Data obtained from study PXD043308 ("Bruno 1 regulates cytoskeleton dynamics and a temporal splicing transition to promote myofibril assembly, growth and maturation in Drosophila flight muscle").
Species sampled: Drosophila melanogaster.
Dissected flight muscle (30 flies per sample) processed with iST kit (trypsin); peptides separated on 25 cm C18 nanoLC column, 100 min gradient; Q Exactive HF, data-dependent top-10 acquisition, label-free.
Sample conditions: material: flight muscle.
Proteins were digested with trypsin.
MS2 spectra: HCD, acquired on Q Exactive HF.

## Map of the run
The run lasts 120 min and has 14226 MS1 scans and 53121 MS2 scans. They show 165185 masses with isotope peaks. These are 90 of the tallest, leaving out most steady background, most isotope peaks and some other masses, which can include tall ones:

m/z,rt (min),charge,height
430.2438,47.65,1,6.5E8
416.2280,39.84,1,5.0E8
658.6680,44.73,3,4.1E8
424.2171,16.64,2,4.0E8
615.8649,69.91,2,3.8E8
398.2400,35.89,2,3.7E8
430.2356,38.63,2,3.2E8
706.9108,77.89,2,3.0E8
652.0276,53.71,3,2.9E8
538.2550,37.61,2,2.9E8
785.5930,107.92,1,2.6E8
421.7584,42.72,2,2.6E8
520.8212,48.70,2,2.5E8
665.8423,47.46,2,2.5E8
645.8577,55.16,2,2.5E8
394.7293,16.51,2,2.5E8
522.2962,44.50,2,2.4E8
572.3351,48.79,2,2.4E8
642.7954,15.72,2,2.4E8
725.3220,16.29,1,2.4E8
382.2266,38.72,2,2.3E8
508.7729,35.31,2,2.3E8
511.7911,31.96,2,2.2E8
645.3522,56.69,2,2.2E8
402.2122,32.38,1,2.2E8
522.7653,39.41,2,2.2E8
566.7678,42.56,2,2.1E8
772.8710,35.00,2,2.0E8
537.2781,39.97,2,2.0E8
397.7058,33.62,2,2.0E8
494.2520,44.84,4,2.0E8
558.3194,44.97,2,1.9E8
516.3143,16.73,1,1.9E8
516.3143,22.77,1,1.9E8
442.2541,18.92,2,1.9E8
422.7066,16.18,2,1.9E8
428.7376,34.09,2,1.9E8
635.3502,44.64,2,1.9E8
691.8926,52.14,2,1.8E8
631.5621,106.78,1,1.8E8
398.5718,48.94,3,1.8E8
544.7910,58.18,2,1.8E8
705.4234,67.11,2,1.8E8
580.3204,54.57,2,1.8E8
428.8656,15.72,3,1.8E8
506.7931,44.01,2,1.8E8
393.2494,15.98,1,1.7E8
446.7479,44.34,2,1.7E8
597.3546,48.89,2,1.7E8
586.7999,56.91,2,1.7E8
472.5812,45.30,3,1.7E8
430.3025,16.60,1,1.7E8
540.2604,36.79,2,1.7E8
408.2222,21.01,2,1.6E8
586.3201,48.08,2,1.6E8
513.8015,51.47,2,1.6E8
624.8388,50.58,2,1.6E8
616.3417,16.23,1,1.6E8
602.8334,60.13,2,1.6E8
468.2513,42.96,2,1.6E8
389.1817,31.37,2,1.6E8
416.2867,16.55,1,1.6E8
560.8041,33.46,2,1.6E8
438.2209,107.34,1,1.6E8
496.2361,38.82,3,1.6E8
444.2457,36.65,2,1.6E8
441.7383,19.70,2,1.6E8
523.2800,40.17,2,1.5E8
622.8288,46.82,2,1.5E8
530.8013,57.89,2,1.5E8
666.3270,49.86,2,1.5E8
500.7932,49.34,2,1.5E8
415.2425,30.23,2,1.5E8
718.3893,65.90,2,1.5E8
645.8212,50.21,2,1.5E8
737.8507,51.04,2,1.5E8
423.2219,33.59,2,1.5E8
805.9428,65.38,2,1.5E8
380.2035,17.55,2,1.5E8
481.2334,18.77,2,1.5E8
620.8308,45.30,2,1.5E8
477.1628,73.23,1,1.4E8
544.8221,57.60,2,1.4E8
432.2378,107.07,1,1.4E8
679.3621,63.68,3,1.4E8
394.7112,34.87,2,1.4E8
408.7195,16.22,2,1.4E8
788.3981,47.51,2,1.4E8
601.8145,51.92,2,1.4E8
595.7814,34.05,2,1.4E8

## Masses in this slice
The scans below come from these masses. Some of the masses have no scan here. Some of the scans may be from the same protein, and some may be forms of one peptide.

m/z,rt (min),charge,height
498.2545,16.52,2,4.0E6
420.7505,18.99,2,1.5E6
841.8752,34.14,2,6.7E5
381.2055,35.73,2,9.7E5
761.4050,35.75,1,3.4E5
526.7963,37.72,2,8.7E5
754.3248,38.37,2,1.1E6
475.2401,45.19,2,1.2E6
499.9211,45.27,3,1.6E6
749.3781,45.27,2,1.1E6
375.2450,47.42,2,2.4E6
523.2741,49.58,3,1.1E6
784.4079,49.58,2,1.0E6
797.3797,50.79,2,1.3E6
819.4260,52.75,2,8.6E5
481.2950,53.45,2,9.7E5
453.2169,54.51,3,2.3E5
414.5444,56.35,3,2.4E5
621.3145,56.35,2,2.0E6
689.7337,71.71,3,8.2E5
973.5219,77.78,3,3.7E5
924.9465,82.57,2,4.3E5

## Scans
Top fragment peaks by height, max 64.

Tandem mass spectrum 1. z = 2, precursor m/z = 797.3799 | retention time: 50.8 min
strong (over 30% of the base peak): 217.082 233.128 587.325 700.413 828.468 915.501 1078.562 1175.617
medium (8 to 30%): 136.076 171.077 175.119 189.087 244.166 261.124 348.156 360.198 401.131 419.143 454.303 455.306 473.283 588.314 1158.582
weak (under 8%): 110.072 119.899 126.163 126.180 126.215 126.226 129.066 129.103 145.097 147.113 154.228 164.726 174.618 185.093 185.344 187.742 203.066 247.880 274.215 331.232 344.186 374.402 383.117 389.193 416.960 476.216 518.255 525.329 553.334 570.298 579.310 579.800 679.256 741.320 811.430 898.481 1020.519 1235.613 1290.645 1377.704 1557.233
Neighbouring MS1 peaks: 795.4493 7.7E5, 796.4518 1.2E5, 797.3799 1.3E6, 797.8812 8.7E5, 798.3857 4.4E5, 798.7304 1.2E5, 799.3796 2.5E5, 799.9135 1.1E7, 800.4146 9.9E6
What it could be:
  TDSDPYSQINLGQR, 0.99
Source protein: dynamin GTPase (Drp1, Q8IHG0)
Peak annotations: 175.119 y1; 360.198 y3; 473.283 y4; 587.325 y5; 700.413 y6; 828.468 y7; 915.501 y8; 1078.562 y9; 1175.617 y10; 588.314 y10++; 1290.645 y11; 217.082 b2; 419.143 b4; 679.256 b6; 570.298 y5-NH3; 898.481 y8-NH3; 1158.582 y10-NH3; 579.310 y10-H2O++; 579.800 y10-NH3++; 401.131 b4-H2O; 189.087 a2; 203.066 DS internal; 233.128 PY-CO internal; 261.124 PY internal; 348.156 PYS internal; 476.216 PYSQ internal; 136.076 immonium Y

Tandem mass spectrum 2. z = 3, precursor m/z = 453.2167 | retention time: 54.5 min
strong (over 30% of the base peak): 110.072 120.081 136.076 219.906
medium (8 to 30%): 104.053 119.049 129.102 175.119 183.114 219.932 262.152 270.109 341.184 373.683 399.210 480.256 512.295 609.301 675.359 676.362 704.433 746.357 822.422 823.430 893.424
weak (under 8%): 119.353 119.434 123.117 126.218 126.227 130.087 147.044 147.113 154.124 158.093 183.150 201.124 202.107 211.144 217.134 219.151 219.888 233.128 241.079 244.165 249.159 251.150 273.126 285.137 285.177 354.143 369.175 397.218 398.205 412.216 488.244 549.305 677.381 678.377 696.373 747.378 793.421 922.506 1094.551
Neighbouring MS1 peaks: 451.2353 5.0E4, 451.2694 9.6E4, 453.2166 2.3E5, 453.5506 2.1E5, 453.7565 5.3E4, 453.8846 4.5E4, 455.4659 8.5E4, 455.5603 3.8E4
What it could be:
  MGYIFHETFGR, 0.80
Source protein: dynamin GTPase (Drp1, Q8IHG0), if the peptide is right
Peak annotations: 175.119 y1; 480.256 y4; 609.301 y5; 746.357 y6; 373.683 y6++; 893.424 y7; 158.093 y1-NH3; 285.137 FH internal; 104.053 immonium M; 110.072 immonium H; 120.081 immonium F; 136.076 immonium Y

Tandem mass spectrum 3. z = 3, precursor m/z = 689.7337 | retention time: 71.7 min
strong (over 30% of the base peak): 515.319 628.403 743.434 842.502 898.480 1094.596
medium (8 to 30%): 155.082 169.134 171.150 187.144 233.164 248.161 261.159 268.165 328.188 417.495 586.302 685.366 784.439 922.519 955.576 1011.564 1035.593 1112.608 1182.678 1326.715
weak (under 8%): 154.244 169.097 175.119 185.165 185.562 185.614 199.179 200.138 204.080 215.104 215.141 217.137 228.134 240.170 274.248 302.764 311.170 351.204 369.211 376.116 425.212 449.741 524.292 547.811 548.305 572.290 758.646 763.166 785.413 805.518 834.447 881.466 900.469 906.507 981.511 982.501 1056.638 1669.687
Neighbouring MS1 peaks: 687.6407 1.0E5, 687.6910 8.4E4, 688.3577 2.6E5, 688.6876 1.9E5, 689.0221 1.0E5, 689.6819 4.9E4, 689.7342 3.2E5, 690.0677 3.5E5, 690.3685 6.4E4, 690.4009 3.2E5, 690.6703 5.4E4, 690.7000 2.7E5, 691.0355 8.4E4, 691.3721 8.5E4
What it could be:
  IFSTHVVNLTLVDLPGITK, 0.99
Source protein: dynamin GTPase (Drp1, Q8IHG0)
Peak annotations: 248.161 y2; 515.319 y5; 628.403 y6; 743.434 y7; 842.502 y8; 955.576 y9; 1056.638 y10; 261.159 b2; 586.302 b5; 685.366 b6; 784.439 b7; 898.480 b8; 449.741 b8++; 1011.564 b9; 1112.608 b10; 881.466 b8-NH3; 1094.596 b10-H2O; 547.811 b10-H2O++; 548.305 b10-NH3++; 233.164 a2; 155.082 PG internal; 187.144 LT-CO internal; 200.138 NL-CO internal; 215.104 VD internal; 215.141 LT internal; 228.134 NL internal; 268.165 LPG internal; 328.188 LVD internal; 369.211 PGIT internal; 425.212 STHV internal

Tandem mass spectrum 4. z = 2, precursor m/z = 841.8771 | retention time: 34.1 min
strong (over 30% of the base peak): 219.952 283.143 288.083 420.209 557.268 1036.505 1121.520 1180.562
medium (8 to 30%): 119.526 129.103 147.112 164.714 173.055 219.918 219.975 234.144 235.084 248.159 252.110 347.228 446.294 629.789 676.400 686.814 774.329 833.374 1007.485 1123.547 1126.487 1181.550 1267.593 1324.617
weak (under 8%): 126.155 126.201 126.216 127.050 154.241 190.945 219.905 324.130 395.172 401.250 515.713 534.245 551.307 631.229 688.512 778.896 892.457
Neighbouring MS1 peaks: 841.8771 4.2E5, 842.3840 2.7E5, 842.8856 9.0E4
What it could be:
  GDDAGSGSGSSETEVVTK, 0.90
Source protein: Peroxisomal membrane protein PEX14 (Pex14, Q9VPB8)
Peak annotations: 147.112 y1; 248.159 y2; 347.228 y3; 446.294 y4; 892.457 y8; 1036.505 y10; 1123.547 y11; 1180.562 y12; 1267.593 y13; 1324.617 y14; 173.055 b2; 288.083 b3; 129.103 y1-H2O

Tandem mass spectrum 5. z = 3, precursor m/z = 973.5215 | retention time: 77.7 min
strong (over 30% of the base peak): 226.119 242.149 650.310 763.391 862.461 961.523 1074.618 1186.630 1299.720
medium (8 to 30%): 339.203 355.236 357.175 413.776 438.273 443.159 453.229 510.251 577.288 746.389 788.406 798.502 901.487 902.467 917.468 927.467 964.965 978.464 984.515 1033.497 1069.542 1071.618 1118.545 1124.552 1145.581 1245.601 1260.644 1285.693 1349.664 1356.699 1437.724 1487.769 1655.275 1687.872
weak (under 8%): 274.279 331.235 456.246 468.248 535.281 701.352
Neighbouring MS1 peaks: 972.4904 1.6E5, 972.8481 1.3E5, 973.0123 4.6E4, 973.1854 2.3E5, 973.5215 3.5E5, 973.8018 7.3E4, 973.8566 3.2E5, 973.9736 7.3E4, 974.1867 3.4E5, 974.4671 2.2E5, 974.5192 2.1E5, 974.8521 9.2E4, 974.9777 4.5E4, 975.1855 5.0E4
What it could be:
  LQDVFNTVGSDSIQLPQIVVLGSQSSGK isolated at M+2, 0.90
Source protein: dynamin GTPase (Drp1, Q8IHG0)
Peak annotations: 650.310 y7; 763.391 y8; 862.461 y9; 961.523 y10; 1074.618 y11; 1299.720 y13; 242.149 b2; 357.175 b3; 456.246 b4; 917.468 b8; 226.119 PQ internal; 339.203 QLP internal; 355.236 IQL internal; 438.273 PQIV internal

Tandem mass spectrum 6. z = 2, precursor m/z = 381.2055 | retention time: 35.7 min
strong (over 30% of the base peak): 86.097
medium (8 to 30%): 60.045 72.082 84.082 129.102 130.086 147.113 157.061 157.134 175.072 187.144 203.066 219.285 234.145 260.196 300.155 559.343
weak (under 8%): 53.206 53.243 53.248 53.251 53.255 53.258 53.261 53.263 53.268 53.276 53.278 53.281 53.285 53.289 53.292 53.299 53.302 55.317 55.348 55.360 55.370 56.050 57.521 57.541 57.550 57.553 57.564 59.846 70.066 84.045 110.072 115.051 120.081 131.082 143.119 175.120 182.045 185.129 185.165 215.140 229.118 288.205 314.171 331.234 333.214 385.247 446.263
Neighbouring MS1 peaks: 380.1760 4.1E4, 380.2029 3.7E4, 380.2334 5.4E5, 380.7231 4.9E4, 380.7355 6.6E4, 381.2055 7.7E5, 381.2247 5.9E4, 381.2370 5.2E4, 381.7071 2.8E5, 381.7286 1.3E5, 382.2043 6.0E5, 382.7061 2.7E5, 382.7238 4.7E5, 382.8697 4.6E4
What it could be:
  SDLDAIK, 0.99
Source protein: Peroxisomal membrane protein PEX14 (Pex14, Q9VPB8)
Peak annotations: 147.113 y1; 260.196 y2; 331.234 y3; 446.263 y4; 559.343 y5; 203.066 b2; 129.102 y1-H2O; 130.086 y1-NH3; 60.045 a1; 175.072 a2; 157.134 AI-CO internal; 185.129 AI internal; 229.118 DL internal; 300.155 LDA internal; 84.082 immonium K-NH3; 86.097 immonium L/I

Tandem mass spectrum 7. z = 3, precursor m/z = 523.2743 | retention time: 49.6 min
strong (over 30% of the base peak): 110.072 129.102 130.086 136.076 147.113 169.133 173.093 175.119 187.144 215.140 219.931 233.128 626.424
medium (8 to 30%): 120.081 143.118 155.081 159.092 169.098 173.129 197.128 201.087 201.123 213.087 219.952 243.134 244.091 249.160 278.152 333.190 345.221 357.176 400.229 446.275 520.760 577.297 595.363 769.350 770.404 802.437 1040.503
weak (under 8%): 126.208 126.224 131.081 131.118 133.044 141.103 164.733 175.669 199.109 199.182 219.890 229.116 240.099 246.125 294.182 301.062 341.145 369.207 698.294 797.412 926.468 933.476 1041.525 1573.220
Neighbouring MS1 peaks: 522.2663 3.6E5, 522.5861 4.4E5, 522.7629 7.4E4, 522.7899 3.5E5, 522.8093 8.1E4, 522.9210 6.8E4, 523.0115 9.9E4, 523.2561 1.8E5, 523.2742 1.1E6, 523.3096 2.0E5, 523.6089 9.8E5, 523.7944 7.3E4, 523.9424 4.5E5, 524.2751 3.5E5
What it could be:
  AETLLNESDHIAVR, 0.99
Source protein: dynamin GTPase (Drp1, Q8IHG0)
Peak annotations: 175.119 y1; 345.221 y3; 595.363 y5; 797.412 y7; 926.468 y8; 1040.503 y9; 520.760 y9++; 577.297 y10++; 201.087 b2; 173.093 a2; 110.072 immonium H

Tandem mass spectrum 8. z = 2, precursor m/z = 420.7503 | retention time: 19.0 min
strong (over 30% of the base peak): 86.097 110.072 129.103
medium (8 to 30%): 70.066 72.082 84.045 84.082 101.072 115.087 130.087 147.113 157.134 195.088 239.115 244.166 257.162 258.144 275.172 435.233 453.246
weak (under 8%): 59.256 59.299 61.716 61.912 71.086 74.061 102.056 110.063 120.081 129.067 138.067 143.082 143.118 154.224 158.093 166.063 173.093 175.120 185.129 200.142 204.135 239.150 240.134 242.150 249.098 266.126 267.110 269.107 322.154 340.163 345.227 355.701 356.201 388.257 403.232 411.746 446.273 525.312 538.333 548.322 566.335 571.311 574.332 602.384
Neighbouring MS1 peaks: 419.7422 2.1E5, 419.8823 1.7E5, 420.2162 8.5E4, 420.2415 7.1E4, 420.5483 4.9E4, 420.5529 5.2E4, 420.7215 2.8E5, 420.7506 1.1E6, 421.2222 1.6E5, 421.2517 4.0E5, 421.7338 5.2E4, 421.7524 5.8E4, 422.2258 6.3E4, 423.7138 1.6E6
What it could be:
  HTTLIQK, 0.99
Source protein: Peroxisomal membrane protein PEX14 (Pex14, Q9VPB8)
Peak annotations: 147.113 y1; 275.172 y2; 388.257 y3; 602.384 y5; 239.115 b2; 340.163 b3; 453.246 b4; 566.335 b5; 129.103 y1-H2O; 130.087 y1-NH3; 257.162 y2-H2O; 258.144 y2-NH3; 322.154 b3-H2O; 435.233 b4-H2O; 548.322 b5-H2O; 538.333 a5; 411.746 parent-H2O++; 242.150 IQ internal; 74.061 immonium T; 84.045 immonium Q-NH3; 84.082 immonium K-NH3; 86.097 immonium L/I; 101.072 immonium Q; 110.072 immonium H

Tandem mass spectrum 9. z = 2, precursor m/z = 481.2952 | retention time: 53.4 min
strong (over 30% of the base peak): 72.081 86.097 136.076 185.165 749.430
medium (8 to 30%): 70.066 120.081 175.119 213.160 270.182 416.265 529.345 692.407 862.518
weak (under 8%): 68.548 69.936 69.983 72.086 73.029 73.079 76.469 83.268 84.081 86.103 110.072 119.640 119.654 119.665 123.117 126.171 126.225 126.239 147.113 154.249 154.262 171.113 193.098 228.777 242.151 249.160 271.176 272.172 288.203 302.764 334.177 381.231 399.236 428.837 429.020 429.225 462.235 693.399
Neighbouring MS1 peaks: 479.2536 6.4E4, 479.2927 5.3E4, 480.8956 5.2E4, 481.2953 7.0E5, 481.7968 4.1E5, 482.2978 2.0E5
What it could be:
  VLGYIQIR, 0.99
Source protein: NADH-ubiquinone oxidoreductase chain 1 (mt:ND1, P18929)
Peak annotations: 175.119 y1; 288.203 y2; 416.265 y3; 529.345 y4; 692.407 y5; 749.430 y6; 862.518 y7; 213.160 b2; 270.182 b3; 271.176 y2-NH3; 399.236 y3-NH3; 185.165 a2; 171.113 LG internal; 242.151 IQ internal; 334.177 LGY internal; 462.235 GYIQ internal; 72.081 immonium V; 86.097 immonium L/I; 136.076 immonium Y

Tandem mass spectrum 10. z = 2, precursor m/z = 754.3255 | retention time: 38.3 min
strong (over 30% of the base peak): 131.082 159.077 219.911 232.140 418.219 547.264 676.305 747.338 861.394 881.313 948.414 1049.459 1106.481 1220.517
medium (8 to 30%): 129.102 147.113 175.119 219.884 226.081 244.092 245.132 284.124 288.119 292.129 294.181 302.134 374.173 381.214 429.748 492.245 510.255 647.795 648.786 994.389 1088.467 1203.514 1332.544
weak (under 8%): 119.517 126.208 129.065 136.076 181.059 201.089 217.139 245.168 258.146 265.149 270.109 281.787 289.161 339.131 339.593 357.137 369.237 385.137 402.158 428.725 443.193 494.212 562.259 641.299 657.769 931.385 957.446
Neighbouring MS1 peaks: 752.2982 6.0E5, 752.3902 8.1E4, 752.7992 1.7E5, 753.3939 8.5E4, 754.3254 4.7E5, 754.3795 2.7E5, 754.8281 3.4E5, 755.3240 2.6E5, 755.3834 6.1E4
What it could be:
  SAENGTSNAEEWGR, 0.99
Source protein: dynamin GTPase (Drp1, Q8IHG0)
Peak annotations: 175.119 y1; 232.140 y2; 418.219 y3; 547.264 y4; 676.305 y5; 747.338 y6; 861.394 y7; 948.414 y8; 1049.459 y9; 1106.481 y10; 1220.517 y11; 159.077 b2; 288.119 b3; 402.158 b4; 931.385 y8-NH3; 1088.467 y10-H2O; 1203.514 y11-NH3; 1332.544 y12-NH3; 270.109 b3-H2O; 385.137 b4-NH3; 131.082 a2; 226.081 EN-H2O internal; 244.092 EN internal

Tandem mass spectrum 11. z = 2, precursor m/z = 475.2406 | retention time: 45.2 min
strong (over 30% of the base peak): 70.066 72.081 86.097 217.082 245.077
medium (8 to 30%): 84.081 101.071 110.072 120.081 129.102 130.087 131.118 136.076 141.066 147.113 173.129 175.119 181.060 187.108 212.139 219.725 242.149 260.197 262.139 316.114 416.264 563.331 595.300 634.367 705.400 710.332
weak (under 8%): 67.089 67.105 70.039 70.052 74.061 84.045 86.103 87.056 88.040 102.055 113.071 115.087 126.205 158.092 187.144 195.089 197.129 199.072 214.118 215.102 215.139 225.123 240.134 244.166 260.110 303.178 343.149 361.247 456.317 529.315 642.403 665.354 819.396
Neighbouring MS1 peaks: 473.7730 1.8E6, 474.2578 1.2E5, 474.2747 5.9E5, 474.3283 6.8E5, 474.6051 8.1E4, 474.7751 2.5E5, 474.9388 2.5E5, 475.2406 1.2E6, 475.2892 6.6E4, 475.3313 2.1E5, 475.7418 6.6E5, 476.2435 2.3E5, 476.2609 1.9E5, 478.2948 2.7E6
What it could be:
  DEAAFLQR, 0.99
Source protein: dynamin GTPase (Drp1, Q8IHG0)
Peak annotations: 175.119 y1; 303.178 y2; 416.264 y3; 563.331 y4; 634.367 y5; 705.400 y6; 245.077 b2; 316.114 b3; 158.092 y1-NH3; 88.040 a1; 217.082 a2; 84.045 immonium E-H2O; 86.097 immonium L/I; 101.071 immonium Q; 102.055 immonium E; 120.081 immonium F

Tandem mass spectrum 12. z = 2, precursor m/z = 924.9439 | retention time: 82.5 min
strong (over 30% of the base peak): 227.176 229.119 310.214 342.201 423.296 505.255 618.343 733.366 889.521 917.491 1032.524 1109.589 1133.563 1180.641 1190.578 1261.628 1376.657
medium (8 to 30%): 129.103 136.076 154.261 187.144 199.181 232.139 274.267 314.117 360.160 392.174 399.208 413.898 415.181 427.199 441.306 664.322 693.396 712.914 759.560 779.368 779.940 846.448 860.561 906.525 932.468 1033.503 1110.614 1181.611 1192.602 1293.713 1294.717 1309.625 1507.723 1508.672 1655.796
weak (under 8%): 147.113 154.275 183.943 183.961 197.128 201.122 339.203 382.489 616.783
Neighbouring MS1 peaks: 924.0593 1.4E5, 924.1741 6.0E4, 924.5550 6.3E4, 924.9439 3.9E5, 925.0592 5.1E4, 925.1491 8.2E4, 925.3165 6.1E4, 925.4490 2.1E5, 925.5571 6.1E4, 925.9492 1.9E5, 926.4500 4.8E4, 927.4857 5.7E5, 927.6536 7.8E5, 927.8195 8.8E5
What it could be:
  LDLMDAGTDAIDILC[Carbamidomethyl]GR, 0.99
Source protein: dynamin GTPase (Drp1, Q8IHG0)
Peak annotations: 232.139 y2; 392.174 y3; 505.255 y4; 618.343 y5; 733.366 y6; 846.448 y7; 917.491 y8; 1032.524 y9; 1133.563 y10; 1190.578 y11; 1261.628 y12; 1376.657 y13; 229.119 b2; 342.201 b3; 201.122 a2; 199.181 IL-CO internal; 227.176 IL internal; 360.160 DLM internal; 415.181 DAID internal

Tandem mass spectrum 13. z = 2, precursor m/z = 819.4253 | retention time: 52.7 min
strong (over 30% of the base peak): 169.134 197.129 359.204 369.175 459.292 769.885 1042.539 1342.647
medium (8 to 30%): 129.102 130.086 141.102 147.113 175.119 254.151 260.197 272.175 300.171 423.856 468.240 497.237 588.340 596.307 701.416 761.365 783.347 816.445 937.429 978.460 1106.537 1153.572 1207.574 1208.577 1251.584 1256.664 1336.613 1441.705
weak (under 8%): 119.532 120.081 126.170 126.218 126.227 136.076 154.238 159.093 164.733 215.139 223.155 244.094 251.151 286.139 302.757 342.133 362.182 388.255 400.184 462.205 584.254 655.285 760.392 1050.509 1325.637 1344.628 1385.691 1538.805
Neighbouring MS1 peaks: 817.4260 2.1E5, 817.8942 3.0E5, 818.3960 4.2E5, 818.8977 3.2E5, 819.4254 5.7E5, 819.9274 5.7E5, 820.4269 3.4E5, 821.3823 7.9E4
What it could be:
  VPVGDQPEDIEAQIK, 0.99
Source protein: dynamin GTPase (Drp1, Q8IHG0)
Peak annotations: 147.113 y1; 260.197 y2; 388.255 y3; 459.292 y4; 588.340 y5; 701.416 y6; 816.445 y7; 1042.539 y9; 1342.647 y12; 1441.705 y13; 769.885 y14++; 197.129 b2; 468.240 b5; 596.307 b6; 937.429 b9; 1050.509 b10; 129.102 y1-H2O; 130.086 y1-NH3; 1153.572 y10-NH3; 1325.637 y12-NH3; 761.365 y14-NH3++; 169.134 a2; 244.094 DQ internal; 254.151 PVG internal; 369.175 PVGD internal; 400.184 VGDQ internal; 497.237 PVGDQ internal; 584.254 PEDIE internal

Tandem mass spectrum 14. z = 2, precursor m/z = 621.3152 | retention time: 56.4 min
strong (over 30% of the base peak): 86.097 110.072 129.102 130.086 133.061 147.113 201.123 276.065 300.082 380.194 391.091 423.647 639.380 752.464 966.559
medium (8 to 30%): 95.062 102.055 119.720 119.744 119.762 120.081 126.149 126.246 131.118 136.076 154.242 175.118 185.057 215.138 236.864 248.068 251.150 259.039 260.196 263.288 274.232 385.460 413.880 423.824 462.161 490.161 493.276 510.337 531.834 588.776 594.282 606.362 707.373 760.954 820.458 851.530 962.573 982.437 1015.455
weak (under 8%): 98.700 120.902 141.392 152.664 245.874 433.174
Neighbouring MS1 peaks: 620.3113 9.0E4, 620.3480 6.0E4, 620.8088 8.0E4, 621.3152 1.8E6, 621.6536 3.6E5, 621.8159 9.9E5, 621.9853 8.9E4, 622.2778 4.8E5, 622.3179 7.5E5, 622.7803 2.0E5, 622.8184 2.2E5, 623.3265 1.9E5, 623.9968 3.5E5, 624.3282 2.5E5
What it could be:
  DC[Carbamidomethyl]DVIEHLIK, 0.99
Source protein: dynamin GTPase (Drp1, Q8IHG0)
Peak annotations: 147.113 y1; 260.196 y2; 510.337 y4; 639.380 y5; 752.464 y6; 851.530 y7; 966.559 y8; 276.065 b2; 391.091 b3; 490.161 b4; 982.437 b8; 129.102 y1-H2O; 130.086 y1-NH3; 248.068 a2; 462.161 a4; 251.150 HL internal; 380.194 IEH internal; 493.276 IEHL internal; 86.097 immonium L/I; 102.055 immonium E; 110.072 immonium H

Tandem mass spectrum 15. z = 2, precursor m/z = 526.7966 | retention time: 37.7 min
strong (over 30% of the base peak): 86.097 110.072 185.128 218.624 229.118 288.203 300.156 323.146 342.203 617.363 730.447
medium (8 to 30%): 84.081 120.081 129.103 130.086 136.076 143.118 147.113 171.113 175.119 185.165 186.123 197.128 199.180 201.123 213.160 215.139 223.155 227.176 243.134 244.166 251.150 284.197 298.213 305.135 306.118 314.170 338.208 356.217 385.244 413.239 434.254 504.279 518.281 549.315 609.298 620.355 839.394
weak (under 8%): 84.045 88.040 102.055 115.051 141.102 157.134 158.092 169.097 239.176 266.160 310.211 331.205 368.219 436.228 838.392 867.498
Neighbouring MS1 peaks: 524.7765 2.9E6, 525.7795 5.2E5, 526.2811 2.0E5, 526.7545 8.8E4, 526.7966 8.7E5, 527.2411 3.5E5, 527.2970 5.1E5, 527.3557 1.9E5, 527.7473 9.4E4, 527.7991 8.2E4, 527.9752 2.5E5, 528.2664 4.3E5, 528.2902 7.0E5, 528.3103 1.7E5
What it could be:
  ANHIISEIR, 0.99
Source protein: dynamin GTPase (Drp1, Q8IHG0)
Peak annotations: 175.119 y1; 288.203 y2; 504.279 y4; 617.363 y5; 730.447 y6; 867.498 y7; 434.254 y7++; 323.146 b3; 436.228 b4; 549.315 b5; 305.135 b3-H2O; 306.118 b3-NH3; 158.092 a2; 518.281 parent-NH3++; 199.180 II-CO internal; 201.123 IS internal; 215.139 EI-CO internal; 223.155 HI-CO internal; 227.176 II internal; 243.134 EI internal; 251.150 HI internal; 84.045 immonium E-H2O; 86.097 immonium L/I; 102.055 immonium E; 110.072 immonium H

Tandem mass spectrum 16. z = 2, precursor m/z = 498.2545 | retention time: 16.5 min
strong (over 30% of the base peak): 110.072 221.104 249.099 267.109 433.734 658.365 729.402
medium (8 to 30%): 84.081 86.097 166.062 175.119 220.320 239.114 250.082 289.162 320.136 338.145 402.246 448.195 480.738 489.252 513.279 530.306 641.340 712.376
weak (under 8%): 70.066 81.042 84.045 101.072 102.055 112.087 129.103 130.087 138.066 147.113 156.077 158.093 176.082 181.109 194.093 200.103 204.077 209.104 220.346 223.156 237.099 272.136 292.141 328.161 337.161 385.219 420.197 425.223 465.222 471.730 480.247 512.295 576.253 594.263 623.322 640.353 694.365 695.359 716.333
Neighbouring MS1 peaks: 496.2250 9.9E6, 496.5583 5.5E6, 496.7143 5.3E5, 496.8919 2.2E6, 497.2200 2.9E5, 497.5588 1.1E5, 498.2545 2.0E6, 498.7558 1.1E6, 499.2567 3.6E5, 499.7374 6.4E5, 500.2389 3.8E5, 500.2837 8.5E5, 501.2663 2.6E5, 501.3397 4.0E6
What it could be:
  EHAQQLNR, 0.99
Source protein: Peroxisomal membrane protein PEX14 (Pex14, Q9VPB8)
Peak annotations: 175.119 y1; 289.162 y2; 402.246 y3; 530.306 y4; 658.365 y5; 729.402 y6; 433.734 y7++; 267.109 b2; 338.145 b3; 594.263 b5; 158.093 y1-NH3; 272.136 y2-NH3; 385.219 y3-NH3; 512.295 y4-H2O; 513.279 y4-NH3; 641.340 y5-NH3; 712.376 y6-NH3; 425.223 y7-NH3++; 249.099 b2-H2O; 320.136 b3-H2O; 448.195 b4-H2O; 576.253 b5-H2O; 102.055 a1; 239.114 a2; 489.252 parent-H2O++; 181.109 HA-CO internal; 200.103 AQ internal; 209.104 HA internal; 328.161 AQQ internal; 337.161 HAQ internal; 465.222 HAQQ internal; 84.045 immonium E-H2O; 86.097 immonium L/I; 101.072 immonium Q; 110.072 immonium H; 112.087 immonium R-NH3

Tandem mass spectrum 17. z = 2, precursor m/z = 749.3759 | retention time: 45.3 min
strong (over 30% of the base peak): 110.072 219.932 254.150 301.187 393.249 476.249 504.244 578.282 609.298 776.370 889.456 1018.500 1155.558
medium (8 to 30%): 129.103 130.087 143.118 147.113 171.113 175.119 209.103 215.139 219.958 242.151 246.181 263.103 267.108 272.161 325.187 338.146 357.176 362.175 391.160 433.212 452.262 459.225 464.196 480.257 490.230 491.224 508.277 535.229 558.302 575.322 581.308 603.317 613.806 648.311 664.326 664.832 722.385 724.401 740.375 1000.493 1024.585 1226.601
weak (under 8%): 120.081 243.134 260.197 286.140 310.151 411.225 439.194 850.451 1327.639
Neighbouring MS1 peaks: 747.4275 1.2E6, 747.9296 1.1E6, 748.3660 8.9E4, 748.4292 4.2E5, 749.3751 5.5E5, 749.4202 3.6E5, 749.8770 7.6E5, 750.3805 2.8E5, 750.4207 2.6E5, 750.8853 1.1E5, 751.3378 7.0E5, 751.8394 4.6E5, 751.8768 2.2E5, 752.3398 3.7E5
What it could be:
  GLTAHEIQLAC[Carbamidomethyl]ER, 0.99
Source protein: Peroxisomal membrane protein PEX14 (Pex14, Q9VPB8)
Peak annotations: 175.119 y1; 464.196 y3; 535.229 y4; 648.311 y5; 776.370 y6; 889.456 y7; 1018.500 y8; 1155.558 y9; 578.282 y9++; 1226.601 y10; 613.806 y10++; 1327.639 y11; 664.326 y11++; 171.113 b2; 272.161 b3; 480.257 b5; 609.298 b6; 722.385 b7; 850.451 b8; 1000.493 y8-H2O; 254.150 b3-H2O; 325.187 b4-H2O; 143.118 a2; 452.262 a5; 581.308 a6; 740.375 parent-H2O++; 209.103 AH internal; 215.139 LT internal; 242.151 IQ internal; 243.134 EI internal; 267.108 HE internal; 310.151 TAH internal; 338.146 AHE internal; 439.194 TAHE internal; 110.072 immonium H; 664.832 y11++ 13C

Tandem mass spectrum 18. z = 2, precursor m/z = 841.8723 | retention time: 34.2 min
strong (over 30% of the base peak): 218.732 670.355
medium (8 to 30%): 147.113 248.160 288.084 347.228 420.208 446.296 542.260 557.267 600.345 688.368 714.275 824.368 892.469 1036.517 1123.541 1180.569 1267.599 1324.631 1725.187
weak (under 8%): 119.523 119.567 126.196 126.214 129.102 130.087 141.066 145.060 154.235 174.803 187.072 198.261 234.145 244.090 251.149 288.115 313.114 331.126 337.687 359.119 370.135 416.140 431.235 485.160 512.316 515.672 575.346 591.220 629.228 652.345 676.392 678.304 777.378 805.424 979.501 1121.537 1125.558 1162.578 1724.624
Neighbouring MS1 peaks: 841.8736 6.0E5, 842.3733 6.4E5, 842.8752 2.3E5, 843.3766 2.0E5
Same precursor as scan 4 and at about the same time. The peaks in common include scan 4's y3, y4, y8, y10, y11, y12, y13 and y14.
What it could be:
  GDDAGSGSGSSETEVVTK, 0.99
Source protein: Peroxisomal membrane protein PEX14 (Pex14, Q9VPB8)
Peak annotations: 147.113 y1; 248.160 y2; 347.228 y3; 446.296 y4; 575.346 y5; 676.392 y6; 805.424 y7; 892.469 y8; 979.501 y9; 1036.517 y10; 1123.541 y11; 1180.569 y12; 1267.599 y13; 1324.631 y14; 288.084 b3; 359.119 b4; 416.140 b5; 129.102 y1-H2O; 130.087 y1-NH3; 1162.578 y12-H2O; 485.160 b6-H2O; 629.228 b8-H2O; 145.060 a2; 331.126 a4; 244.090 DAG internal

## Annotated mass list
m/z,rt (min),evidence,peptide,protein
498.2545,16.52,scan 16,EHAQQLNR,Pex14
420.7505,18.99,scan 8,HTTLIQK,Pex14
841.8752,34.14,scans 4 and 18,GDDAGSGSGSSETEVVTK,Pex14
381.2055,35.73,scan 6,SDLDAIK,Pex14
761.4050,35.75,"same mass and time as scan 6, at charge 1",SDLDAIK,Pex14
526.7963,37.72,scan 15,ANHIISEIR,Drp1
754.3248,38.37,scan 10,SAENGTSNAEEWGR,Drp1
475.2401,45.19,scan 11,DEAAFLQR,Drp1
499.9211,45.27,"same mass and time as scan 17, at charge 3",GLTAHEIQLAC[Carbamidomethyl]ER,Pex14
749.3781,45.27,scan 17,GLTAHEIQLAC[Carbamidomethyl]ER,Pex14
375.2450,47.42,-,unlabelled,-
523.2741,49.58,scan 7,AETLLNESDHIAVR,Drp1
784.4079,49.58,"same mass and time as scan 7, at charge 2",AETLLNESDHIAVR,Drp1
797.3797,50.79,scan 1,TDSDPYSQINLGQR,Drp1
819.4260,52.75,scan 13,VPVGDQPEDIEAQIK,Drp1
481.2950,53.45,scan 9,VLGYIQIR,mt:ND1
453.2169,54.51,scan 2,MGYIFHETFGR (uncertain),"Drp1, if the peptide is right"
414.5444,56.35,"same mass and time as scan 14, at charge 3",DC[Carbamidomethyl]DVIEHLIK,Drp1
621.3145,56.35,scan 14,DC[Carbamidomethyl]DVIEHLIK,Drp1
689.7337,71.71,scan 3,IFSTHVVNLTLVDLPGITK,Drp1
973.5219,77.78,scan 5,LQDVFNTVGSDSIQLPQIVVLGSQSSGK isolated at M+2,Drp1
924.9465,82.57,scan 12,LDLMDAGTDAIDILC[Carbamidomethyl]GR,Drp1

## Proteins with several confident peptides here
- Scans 1, 3, 5, 7, 10, 11, 12, 13, 14 and 15: 10 peptides of dynamin GTPase (Drp1, Q8IHG0). These scans cover residues 11-38, 79-92, 133-166, 216-232, 263-270, 513-526, 642-651, 695-708 and 722-730 of its 735 residues. Scan 2 may belong here too.
- Scans 4, 6, 8, 16, 17 and 18: 5 peptides of Peroxisomal membrane protein PEX14 (Pex14, Q9VPB8). These scans cover residues 52-58, 66-78, 189-196, 203-209 and 254-271 of its 280 residues.